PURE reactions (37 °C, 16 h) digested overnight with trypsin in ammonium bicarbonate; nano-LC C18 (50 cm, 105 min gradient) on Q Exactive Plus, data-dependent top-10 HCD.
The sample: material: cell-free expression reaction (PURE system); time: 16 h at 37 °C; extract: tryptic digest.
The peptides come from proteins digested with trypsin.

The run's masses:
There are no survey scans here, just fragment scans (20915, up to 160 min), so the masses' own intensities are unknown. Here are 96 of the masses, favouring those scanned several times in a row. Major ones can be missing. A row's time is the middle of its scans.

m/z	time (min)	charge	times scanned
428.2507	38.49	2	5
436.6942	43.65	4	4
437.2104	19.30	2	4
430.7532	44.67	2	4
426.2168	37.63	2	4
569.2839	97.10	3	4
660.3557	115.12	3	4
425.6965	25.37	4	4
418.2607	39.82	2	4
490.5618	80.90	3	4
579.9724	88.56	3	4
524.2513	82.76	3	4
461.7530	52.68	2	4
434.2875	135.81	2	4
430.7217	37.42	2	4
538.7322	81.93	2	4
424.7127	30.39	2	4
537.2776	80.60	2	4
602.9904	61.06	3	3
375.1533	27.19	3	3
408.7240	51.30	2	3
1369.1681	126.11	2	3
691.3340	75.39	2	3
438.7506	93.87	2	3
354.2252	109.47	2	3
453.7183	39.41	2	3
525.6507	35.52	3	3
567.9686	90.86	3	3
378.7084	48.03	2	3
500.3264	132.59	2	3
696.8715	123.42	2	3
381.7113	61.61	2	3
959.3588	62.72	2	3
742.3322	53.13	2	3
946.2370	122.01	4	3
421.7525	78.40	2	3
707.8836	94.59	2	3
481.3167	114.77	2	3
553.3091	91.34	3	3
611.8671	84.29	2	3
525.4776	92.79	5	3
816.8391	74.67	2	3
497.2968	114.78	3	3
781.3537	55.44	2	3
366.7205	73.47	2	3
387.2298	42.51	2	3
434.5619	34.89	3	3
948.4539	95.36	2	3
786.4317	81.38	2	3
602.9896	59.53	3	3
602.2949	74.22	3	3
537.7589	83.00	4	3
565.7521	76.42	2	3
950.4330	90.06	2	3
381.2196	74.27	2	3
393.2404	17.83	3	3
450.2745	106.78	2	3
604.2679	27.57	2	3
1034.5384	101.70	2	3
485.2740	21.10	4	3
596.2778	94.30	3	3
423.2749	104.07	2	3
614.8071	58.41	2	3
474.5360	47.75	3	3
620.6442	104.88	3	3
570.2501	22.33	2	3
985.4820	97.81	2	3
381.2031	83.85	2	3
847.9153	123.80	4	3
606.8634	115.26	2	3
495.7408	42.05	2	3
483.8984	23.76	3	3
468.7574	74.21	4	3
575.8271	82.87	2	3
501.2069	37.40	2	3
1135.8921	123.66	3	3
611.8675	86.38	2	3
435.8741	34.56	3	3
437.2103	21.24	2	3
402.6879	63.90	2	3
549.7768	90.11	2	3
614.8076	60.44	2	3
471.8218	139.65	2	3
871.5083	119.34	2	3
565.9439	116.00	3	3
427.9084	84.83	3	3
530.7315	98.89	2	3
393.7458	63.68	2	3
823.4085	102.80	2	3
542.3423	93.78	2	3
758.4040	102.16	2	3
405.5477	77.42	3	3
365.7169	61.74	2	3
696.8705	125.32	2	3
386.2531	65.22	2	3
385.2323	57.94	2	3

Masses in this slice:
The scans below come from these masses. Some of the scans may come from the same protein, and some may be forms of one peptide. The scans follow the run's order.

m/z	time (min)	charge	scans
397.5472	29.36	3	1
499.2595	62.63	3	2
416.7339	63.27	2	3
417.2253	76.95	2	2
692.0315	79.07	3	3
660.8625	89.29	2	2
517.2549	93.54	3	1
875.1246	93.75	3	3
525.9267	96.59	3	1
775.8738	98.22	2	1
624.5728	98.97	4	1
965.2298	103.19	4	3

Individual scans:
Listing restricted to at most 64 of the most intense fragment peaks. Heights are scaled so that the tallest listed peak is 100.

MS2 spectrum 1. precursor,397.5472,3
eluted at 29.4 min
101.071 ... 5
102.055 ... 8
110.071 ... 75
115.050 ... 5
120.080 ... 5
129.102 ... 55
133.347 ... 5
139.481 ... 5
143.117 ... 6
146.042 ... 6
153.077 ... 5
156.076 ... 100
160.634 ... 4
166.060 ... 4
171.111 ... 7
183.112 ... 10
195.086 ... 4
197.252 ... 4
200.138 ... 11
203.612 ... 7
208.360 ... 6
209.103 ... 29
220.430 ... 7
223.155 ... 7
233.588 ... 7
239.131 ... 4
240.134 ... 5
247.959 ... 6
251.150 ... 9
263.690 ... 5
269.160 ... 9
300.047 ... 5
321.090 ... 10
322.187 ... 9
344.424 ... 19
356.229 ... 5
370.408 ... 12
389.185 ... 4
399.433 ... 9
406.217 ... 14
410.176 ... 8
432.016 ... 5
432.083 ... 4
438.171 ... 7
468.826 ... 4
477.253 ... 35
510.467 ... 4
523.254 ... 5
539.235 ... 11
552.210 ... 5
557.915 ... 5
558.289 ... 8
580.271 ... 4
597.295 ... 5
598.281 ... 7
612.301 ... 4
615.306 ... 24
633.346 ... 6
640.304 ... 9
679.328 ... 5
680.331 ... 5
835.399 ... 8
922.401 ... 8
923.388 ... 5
Top candidate: KQVSDGVAHIH
Posterior probability: 0.99
Competing matches: -
Ion assignments: 156.08 y1; 269.16 y2; 406.22 y3; 203.61 y3²⁺; 477.25 y4; 239.13 y4²⁺; 633.35 y6; 835.40 y8; 356.23 b3; 558.29 b5; 615.31 b6; 251.15 y2-H2O; 523.25 y10-NH3²⁺; 240.13 b2-NH3; 120.08 b2-H2O²⁺; 597.30 b6-H2O; 598.28 b6-NH3; 143.12 internal VA-CO; 171.11 internal VA; 209.10 internal AH; 322.19 internal AHI; 101.07 imm. Q; 110.07 imm. H

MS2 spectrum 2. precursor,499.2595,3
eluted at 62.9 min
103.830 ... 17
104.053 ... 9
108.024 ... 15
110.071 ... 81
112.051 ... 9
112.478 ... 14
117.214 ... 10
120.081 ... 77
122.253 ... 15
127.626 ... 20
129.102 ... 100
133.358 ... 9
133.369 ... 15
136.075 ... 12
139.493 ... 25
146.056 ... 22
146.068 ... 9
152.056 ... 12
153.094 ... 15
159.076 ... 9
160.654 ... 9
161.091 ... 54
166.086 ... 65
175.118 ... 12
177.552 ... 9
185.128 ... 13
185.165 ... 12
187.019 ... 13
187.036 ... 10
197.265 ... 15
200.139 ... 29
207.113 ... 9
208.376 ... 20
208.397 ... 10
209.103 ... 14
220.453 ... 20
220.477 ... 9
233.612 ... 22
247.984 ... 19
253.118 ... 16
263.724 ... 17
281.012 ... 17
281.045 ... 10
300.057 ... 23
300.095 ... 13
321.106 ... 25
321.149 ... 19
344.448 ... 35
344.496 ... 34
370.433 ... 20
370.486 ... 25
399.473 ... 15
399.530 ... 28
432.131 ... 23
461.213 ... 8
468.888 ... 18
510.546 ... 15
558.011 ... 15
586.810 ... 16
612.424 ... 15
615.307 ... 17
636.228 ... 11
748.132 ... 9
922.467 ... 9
Top candidate: KQVSDGVAHIHASF
Posterior probability: 0.85
Competing matches: -
Ion assignments: 166.09 y1; 253.12 y2; 461.21 y4; 615.31 b6; 922.47 b9; 586.81 b11²⁺; 110.07 imm. H

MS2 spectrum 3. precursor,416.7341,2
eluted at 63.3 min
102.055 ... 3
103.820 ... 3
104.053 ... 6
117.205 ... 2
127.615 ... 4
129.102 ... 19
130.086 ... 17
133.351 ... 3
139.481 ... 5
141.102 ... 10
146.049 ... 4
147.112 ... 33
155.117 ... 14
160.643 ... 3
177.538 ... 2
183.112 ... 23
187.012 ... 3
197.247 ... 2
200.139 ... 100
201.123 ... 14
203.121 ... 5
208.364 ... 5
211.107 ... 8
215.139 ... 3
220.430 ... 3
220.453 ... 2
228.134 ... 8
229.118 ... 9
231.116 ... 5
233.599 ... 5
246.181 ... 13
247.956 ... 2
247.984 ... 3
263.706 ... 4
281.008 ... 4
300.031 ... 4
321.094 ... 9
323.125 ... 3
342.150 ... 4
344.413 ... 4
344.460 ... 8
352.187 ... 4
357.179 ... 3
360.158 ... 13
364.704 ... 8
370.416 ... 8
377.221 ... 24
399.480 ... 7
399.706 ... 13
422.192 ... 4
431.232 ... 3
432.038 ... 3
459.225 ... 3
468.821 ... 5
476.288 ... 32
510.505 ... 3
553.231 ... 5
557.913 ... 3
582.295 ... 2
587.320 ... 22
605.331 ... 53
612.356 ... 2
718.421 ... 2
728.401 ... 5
Top candidate: NLEVMVK
Posterior probability: 0.99
Competing matches: -
Ion assignments: 147.11 y1; 246.18 y2; 377.22 y3; 476.29 y4; 605.33 y5; 718.42 y6; 228.13 b2; 357.18 b3; 129.10 y1-H2O; 130.09 y1-NH3; 587.32 y5-H2O; 211.11 b2-NH3; 200.14 a2; 201.12 internal EV-CO; 203.12 internal VM-CO; 229.12 internal EV; 231.12 internal VM; 342.15 internal EVM-H2O; 360.16 internal EVM; 459.23 internal EVMV; 102.06 imm. E; 104.05 imm. M

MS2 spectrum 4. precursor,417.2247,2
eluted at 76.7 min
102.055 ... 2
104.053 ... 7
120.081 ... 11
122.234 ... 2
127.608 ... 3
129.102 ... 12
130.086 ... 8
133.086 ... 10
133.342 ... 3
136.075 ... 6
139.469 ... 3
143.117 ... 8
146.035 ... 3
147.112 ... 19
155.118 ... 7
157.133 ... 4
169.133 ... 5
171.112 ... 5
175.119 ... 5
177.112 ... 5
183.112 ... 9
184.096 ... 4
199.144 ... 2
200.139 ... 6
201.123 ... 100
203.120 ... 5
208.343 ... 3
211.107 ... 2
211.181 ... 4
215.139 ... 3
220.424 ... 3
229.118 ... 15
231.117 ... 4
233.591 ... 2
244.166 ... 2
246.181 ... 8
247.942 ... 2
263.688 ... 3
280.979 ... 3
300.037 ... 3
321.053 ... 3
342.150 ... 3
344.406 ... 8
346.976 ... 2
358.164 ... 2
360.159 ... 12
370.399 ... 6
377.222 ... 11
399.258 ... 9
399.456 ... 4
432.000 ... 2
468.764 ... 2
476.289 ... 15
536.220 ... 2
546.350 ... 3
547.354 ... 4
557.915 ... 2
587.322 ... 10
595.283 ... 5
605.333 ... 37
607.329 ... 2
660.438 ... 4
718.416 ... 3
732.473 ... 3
Relative to scan 3, the neutral mass is about 0.98 Da heavier. Recurring here: that scan's y1, y2, y3, y4, y5 and y6. Moved by the same mass: that scan's b2 to 229.12, b3 to 358.16.
Top candidate: N[+0.9840]LEVMVK
Posterior probability: 0.99
Competing matches: -
Ion assignments: 147.11 y1; 246.18 y2; 377.22 y3; 476.29 y4; 605.33 y5; 718.42 y6; 229.12 b2; 358.16 b3; 129.10 y1-H2O; 130.09 y1-NH3; 587.32 y5-H2O; 211.11 b2-H2O; 201.12 a2; 203.12 internal VM-CO; 231.12 internal VM; 342.15 internal EVM-H2O; 360.16 internal EVM; 102.06 imm. E; 104.05 imm. M

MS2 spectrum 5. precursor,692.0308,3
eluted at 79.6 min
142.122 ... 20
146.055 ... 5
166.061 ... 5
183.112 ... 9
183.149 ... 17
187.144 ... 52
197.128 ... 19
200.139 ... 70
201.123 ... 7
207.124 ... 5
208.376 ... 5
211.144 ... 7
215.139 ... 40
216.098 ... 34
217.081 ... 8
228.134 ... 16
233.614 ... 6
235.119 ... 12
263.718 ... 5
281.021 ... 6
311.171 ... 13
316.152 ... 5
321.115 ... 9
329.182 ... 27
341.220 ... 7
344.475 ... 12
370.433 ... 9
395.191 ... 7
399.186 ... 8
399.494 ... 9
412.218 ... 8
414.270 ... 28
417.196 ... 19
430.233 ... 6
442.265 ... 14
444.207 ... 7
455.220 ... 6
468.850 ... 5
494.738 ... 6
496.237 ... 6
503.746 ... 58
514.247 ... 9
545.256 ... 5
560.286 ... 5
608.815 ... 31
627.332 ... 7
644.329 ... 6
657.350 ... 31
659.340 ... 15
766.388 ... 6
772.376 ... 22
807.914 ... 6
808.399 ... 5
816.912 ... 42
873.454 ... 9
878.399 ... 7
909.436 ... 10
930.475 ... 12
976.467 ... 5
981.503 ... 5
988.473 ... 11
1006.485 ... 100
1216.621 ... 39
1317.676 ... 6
Top candidate: ITNITDVTPIPHN[+0.9840]GCRPPK
Posterior probability: 0.99
Competing matches: -
Ion assignments: 341.22 y3; 657.35 y6; 772.38 y7; 909.44 y8; 455.22 y8²⁺; 1006.49 y9; 503.75 y9²⁺; 560.29 y10²⁺; 1216.62 y11; 608.82 y11²⁺; 1317.68 y12; 659.34 y12²⁺; 766.39 y14²⁺; 816.91 y15²⁺; 873.45 y16²⁺; 930.48 y17²⁺; 215.14 b2; 329.18 b3; 442.27 b4; 807.91 y15-H2O²⁺; 808.40 y15-NH3²⁺; 197.13 b2-H2O; 311.17 b3-H2O; 187.14 a2; 414.27 a4; 183.11 internal VT-H2O; 183.15 internal PI-CO; 200.14 internal NI-CO; 201.12 internal VT; 207.12 internal PH-CO; 211.14 internal PI; 216.10 internal TN; 217.08 internal TD; 228.13 internal NI; 235.12 internal PH; 316.15 internal TDV; 417.20 internal TDVT; 430.23 internal TNIT; 444.21 internal NITD

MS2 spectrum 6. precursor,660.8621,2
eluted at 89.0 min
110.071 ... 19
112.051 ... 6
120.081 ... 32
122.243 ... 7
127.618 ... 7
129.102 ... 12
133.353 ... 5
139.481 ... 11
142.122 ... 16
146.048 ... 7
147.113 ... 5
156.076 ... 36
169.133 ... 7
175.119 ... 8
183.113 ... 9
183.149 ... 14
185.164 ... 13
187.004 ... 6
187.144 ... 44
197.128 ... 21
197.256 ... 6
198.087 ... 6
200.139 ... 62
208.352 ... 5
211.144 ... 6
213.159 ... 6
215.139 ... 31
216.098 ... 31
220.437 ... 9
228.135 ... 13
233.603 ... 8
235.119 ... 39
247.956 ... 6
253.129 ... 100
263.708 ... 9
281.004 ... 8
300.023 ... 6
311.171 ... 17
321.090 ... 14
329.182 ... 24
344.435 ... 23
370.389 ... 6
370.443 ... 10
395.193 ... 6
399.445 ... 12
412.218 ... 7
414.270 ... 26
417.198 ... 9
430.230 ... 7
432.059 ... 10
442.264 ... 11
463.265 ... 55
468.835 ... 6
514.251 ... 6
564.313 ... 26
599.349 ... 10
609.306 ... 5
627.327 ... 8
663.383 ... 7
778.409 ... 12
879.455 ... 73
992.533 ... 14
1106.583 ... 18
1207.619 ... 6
Relative to scan 5, this peptide measures about 753.36 Da lighter. Recurring here: scan 5's b2, b3 and b4. Moved by the same mass: scan 5's y8 to 156.08 (y1 here), y9 to 253.13 (y2 here), y11 to 463.27 (y4 here), y12 to 564.31 (y5 here).
Top candidate: ITNITDVTPIPH
Posterior probability: 0.99
Competing matches: -
Ion assignments: 156.08 y1; 253.13 y2; 463.27 y4; 564.31 y5; 663.38 y6; 778.41 y7; 879.46 y8; 992.53 y9; 1106.58 y10; 1207.62 y11; 215.14 b2; 329.18 b3; 442.26 b4; 235.12 y2-H2O; 197.13 b2-H2O; 311.17 b3-H2O; 187.14 a2; 414.27 a4; 183.15 internal PI-CO; 198.09 internal TN-H2O; 200.14 internal NI-CO; 211.14 internal PI; 216.10 internal TN; 228.14 internal NI; 417.20 internal TDVT; 430.23 internal TNIT; 110.07 imm. H

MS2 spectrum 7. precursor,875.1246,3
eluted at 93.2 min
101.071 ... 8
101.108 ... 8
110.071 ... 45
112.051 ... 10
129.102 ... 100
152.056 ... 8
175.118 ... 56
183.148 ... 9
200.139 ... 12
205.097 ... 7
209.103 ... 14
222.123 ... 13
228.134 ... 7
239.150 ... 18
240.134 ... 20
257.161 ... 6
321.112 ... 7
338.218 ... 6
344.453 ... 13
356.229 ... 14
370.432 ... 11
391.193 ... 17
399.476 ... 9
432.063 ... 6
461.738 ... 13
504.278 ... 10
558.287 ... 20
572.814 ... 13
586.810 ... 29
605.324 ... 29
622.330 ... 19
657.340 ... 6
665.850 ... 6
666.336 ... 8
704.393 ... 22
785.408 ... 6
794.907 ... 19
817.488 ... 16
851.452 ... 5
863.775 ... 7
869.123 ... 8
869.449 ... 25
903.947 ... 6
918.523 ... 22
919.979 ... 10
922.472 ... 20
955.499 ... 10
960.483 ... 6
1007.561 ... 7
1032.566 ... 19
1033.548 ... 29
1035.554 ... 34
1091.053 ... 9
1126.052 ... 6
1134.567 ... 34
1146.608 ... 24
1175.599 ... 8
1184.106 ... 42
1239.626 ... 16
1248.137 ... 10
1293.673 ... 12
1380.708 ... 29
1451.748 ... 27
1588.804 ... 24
Relative to scan 2, this peptide measures about 1127.60 Da heavier. Recurring here: scan 2's b9 and b11²⁺. Moved by the same mass: that scan's y1 to 1293.67 (y11 here), y2 to 1380.71 (y12 here), y4 to 1588.80 (y14 here).
Top candidate: KQVSDGVAHIHASFNNTIVTITDR
Posterior probability: 0.99
Competing matches: -
Ion assignments: 175.12 y1; 391.19 y3; 504.28 y4; 605.32 y5; 704.39 y6; 918.52 y8; 1032.57 y9; 1146.61 y10; 1293.67 y11; 1380.71 y12; 1451.75 y13; 1588.80 y14; 794.91 y14²⁺; 851.45 y15²⁺; 919.98 y16²⁺; 955.50 y17²⁺; 1033.55 y19²⁺; 1091.05 y20²⁺; 1134.57 y21²⁺; 1184.11 y22²⁺; 1248.14 y23²⁺; 257.16 b2; 356.23 b3; 558.29 b5; 785.41 b8; 922.47 b9; 461.74 b9²⁺; 1035.55 b10; 586.81 b11²⁺; 622.33 b12²⁺; 665.85 b13²⁺; 903.95 b17²⁺; 960.48 b18²⁺; 1126.05 y21-NH3²⁺; 1175.60 y22-NH3²⁺; 1239.63 y23-NH3²⁺; 239.15 b2-H2O; 240.13 b2-NH3; 338.22 b3-H2O; 657.34 b13-NH3²⁺; 101.11 a1; 1007.56 a10; 869.12 precursor-H2O³⁺; 869.45 precursor-NH3³⁺; 200.14 internal QV-CO; 209.10 internal AH; 228.13 internal QV; 101.07 imm. Q; 110.07 imm. H

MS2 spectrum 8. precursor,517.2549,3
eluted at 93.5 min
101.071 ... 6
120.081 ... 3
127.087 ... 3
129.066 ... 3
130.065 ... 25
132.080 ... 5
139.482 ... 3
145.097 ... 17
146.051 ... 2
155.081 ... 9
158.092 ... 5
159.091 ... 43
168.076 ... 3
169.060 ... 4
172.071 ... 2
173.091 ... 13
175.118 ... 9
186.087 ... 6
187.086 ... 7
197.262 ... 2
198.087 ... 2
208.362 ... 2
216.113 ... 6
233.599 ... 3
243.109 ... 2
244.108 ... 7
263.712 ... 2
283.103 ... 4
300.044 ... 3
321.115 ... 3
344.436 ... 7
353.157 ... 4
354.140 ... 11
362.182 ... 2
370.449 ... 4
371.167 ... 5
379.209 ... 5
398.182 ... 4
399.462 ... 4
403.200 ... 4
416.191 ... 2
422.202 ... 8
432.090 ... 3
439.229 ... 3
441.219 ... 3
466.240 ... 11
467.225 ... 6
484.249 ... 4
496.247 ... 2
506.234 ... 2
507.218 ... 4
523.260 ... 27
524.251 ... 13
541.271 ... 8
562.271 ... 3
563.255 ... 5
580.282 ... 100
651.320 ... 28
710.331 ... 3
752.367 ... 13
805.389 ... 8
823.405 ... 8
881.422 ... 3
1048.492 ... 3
Top candidate: QGNALGWATAGGSGFR
Posterior probability: 0.99
Competing matches: -
Ion assignments: 175.12 y1; 379.21 y3; 466.24 y4; 523.26 y5; 580.28 y6; 651.32 y7; 752.37 y8; 823.41 y9; 186.09 b2; 371.17 b4; 484.25 b5; 541.27 b6; 362.18 y3-NH3; 506.23 y5-NH3; 562.27 y6-H2O; 563.26 y6-NH3; 805.39 y9-H2O; 403.20 y9-H2O²⁺; 1048.49 y11-H2O; 168.08 b2-H2O; 169.06 b2-NH3; 283.10 b3-NH3; 353.16 b4-H2O; 354.14 b4-NH3; 467.23 b5-NH3; 524.25 b6-NH3; 710.33 b7-NH3; 881.42 b9-H2O; 101.07 a1; 158.09 a2; 129.07 internal AG; 145.10 internal AT-CO; 155.08 internal AT-H2O; 172.07 internal GN; 173.09 internal AT; 216.11 internal GW-CO; 243.11 internal GNA; 244.11 internal GW; 416.19 internal GWAT; 120.08 imm. F; 159.09 imm. W

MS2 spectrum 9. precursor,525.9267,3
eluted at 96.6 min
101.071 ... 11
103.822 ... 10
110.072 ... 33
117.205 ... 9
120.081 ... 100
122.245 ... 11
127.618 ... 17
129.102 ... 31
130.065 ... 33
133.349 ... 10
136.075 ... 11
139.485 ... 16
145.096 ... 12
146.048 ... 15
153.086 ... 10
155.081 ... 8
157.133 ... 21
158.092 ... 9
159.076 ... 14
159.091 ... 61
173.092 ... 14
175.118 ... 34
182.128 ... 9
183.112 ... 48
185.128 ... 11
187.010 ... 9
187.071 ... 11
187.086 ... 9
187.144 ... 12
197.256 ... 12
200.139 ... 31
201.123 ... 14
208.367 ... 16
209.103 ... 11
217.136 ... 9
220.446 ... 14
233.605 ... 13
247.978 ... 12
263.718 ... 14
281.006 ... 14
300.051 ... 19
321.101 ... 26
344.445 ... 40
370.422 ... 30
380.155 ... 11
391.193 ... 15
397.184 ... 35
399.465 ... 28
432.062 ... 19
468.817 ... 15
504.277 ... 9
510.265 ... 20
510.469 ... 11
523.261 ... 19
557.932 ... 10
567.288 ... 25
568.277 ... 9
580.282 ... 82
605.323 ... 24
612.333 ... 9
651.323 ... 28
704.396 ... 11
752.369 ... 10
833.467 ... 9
Compared with scan 8, this peptide measures about 26.02 Da heavier. The peaks in common include scan 8's y1, y5, y6, y7 and y8. Moved by the same mass: scan 8's b4 to 397.18, b5 to 510.27, b6 to 567.29.
Top candidate: [+26.0157]-QGNALGWATAGGSGFR
Posterior probability: 0.90
Competing matches: -
Ion assignments: 175.12 y1; 523.26 y5; 580.28 y6; 651.32 y7; 752.37 y8; 155.08 b1; 397.18 b4; 510.27 b5; 567.29 b6; 158.09 y1-NH3; 153.09 y2-NH3²⁺; 380.16 b4-NH3; 101.07 imm. Q; 120.08 imm. F; 159.09 imm. W

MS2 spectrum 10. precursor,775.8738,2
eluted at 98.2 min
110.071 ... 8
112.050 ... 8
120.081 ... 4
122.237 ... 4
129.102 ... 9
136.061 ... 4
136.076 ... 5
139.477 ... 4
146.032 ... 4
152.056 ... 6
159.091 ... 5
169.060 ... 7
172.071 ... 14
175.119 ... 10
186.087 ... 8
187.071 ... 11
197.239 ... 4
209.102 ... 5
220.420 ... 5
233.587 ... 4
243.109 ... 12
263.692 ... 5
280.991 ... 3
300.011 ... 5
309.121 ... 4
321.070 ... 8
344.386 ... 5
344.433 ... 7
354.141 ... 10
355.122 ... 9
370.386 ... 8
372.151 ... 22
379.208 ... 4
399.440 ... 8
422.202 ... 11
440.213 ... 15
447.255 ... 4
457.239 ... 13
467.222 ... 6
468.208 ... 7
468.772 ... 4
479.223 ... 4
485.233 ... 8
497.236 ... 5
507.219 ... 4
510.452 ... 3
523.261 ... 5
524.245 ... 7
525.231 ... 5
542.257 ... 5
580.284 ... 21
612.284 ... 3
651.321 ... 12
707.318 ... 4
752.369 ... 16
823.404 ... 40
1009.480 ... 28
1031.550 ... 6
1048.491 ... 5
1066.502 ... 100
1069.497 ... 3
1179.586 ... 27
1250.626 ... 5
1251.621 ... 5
Relative to scan 8, this peptide measures about 0.99 Da heavier. Recurring here: scan 8's b2, y1, y3, y5, y6, y7, y8 and y9. Shifted by that mass: that scan's b4 to 372.15, b5 to 485.23, b6 to 542.26.
Top candidate: QGN[+0.9840]ALGWATAGGSGFR
Posterior probability: 0.95
Competing matches: -
Ion assignments: 175.12 y1; 379.21 y3; 523.26 y5; 580.28 y6; 651.32 y7; 752.37 y8; 823.40 y9; 1009.48 y10; 1066.50 y11; 1179.59 y12; 1250.63 y13; 186.09 b2; 372.15 b4; 485.23 b5; 542.26 b6; 1048.49 y11-H2O; 169.06 b2-NH3; 354.14 b4-H2O; 355.12 b4-NH3; 467.22 b5-H2O; 468.21 b5-NH3; 524.25 b6-H2O; 525.23 b6-NH3; 457.24 a5; 187.07 internal N[+0.9840]A; 120.08 imm. F; 159.09 imm. W; 1251.62 y13+i

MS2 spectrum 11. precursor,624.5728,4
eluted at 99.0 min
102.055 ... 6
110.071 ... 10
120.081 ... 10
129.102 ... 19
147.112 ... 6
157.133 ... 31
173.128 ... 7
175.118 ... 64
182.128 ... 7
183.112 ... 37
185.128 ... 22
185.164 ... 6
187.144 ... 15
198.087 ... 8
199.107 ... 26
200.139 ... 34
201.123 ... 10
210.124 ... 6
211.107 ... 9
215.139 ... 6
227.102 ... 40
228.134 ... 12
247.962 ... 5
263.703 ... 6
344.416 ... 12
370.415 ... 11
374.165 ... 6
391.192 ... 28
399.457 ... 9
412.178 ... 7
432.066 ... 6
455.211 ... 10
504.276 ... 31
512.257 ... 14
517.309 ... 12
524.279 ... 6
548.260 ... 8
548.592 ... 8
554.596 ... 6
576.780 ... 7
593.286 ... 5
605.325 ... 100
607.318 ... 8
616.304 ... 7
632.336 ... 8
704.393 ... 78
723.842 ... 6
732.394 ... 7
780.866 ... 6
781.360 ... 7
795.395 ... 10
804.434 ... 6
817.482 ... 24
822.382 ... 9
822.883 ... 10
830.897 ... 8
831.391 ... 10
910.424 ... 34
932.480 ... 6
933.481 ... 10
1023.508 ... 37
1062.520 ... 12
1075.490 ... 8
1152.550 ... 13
Compared with scan 7, the neutral mass is about 128.09 Da lighter. Shared peaks include that scan's y1, y3, y4, y5 and y6. Shifted by that mass: that scan's b3 to 228.13 (b2 here).
Top candidate: QVSDGVAHIHASFNNTIVTITDR
Posterior probability: 0.90
Competing matches: -
Ion assignments: 175.12 y1; 391.19 y3; 504.28 y4; 605.33 y5; 704.39 y6; 817.48 y7; 228.13 b2; 374.17 y3-NH3; 210.12 b2-H2O; 211.11 b2-NH3; 412.18 b4-H2O; 593.29 b12-NH3²⁺; 723.84 b14-NH3²⁺; 780.87 b15-NH3²⁺; 830.90 b16-H2O²⁺; 831.39 b16-NH3²⁺; 1152.55 b22-NH3²⁺; 200.14 a2; 173.13 internal VT-CO; 183.11 internal VT-H2O; 187.14 internal TI-CO; 201.12 internal VT; 215.14 internal TI; 110.07 imm. H; 120.08 imm. F

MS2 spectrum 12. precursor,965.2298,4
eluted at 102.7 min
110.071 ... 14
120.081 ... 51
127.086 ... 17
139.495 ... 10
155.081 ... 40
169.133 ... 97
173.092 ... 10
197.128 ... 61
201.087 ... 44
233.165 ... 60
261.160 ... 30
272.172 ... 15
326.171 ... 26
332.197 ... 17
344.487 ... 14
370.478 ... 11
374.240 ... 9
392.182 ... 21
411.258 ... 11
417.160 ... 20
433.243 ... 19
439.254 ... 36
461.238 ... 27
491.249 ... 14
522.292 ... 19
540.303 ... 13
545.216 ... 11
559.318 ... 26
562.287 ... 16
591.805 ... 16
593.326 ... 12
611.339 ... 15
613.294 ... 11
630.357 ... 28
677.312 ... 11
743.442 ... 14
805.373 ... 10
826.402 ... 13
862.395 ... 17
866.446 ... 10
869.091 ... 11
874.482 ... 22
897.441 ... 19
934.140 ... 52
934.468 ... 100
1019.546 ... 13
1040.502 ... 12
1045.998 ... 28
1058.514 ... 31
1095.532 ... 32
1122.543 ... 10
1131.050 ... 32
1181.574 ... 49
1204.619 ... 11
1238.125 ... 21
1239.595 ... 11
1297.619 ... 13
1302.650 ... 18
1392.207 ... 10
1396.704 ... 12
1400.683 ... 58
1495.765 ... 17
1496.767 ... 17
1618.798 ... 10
Top candidate: FLAETDQGPVPVEITAVEDDHVVVDGNHMLAGQNLK
Posterior probability: 0.99
Competing matches: -
Ion assignments: 374.24 y3; 559.32 y5; 630.36 y6; 743.44 y7; 874.48 y8; 591.81 y11²⁺; 1297.62 y12; 1396.70 y13; 1495.77 y14; 866.45 y16²⁺; 1046.00 y19²⁺; 1095.53 y20²⁺; 1131.05 y21²⁺; 1181.57 y22²⁺; 1238.13 y23²⁺; 1302.65 y24²⁺; 934.14 y26³⁺; 261.16 b2; 332.20 b3; 461.24 b4; 562.29 b5; 677.31 b6; 805.37 b7; 862.40 b8; 1058.51 b10; 1496.77 b14; 1122.54 y21-NH3²⁺; 1040.50 b10-H2O; 233.17 a2; 433.24 a4; 127.09 internal GP-CO; 155.08 internal GP; 169.13 internal PV-CO; 173.09 internal TA; 197.13 internal PV; 201.09 internal AE; 326.17 internal PVE; 417.16 internal AETD; 439.25 internal PVEI; 522.29 internal PVPVE; 540.30 internal PVEIT; 611.34 internal PVEITA; 110.07 imm. H; 120.08 imm. F; 934.47 y26³⁺+i

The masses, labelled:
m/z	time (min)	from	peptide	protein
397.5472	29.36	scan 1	KQVSDGVAHIH	rpsK
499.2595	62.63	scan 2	KQVSDGVAHIHASF	rpsK
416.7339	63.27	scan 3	NLEVMVK	rpsK
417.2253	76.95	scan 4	N[+0.9840]LEVMVK	rpsK
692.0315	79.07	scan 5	ITNITDVTPIPHN[+0.9840]GCRPPK	rpsK
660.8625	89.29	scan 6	ITNITDVTPIPH	rpsK
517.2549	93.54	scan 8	QGNALGWATAGGSGFR	rpsK
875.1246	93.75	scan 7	KQVSDGVAHIHASFNNTIVTITDR	rpsK
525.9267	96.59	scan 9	[+26.0157]-QGNALGWATAGGSGFR	rpsK
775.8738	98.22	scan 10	QGN[+0.9840]ALGWATAGGSGFR	rpsK
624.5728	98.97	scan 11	QVSDGVAHIHASFNNTIVTITDR	rpsK
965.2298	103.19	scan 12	FLAETDQGPVPVEITAVEDDHVVVDGNHMLAGQNLK	slyD

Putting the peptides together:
- Scans 1, 2, 3, 4, 5, 6, 7, 8, 9, 10 and 11: 8 peptides of Small ribosomal subunit protein uS11 (rpsK, P0A7S1, Escherichia coli). These scans cover residues 14-53, 81-87 and 107-125 of its 129 residues.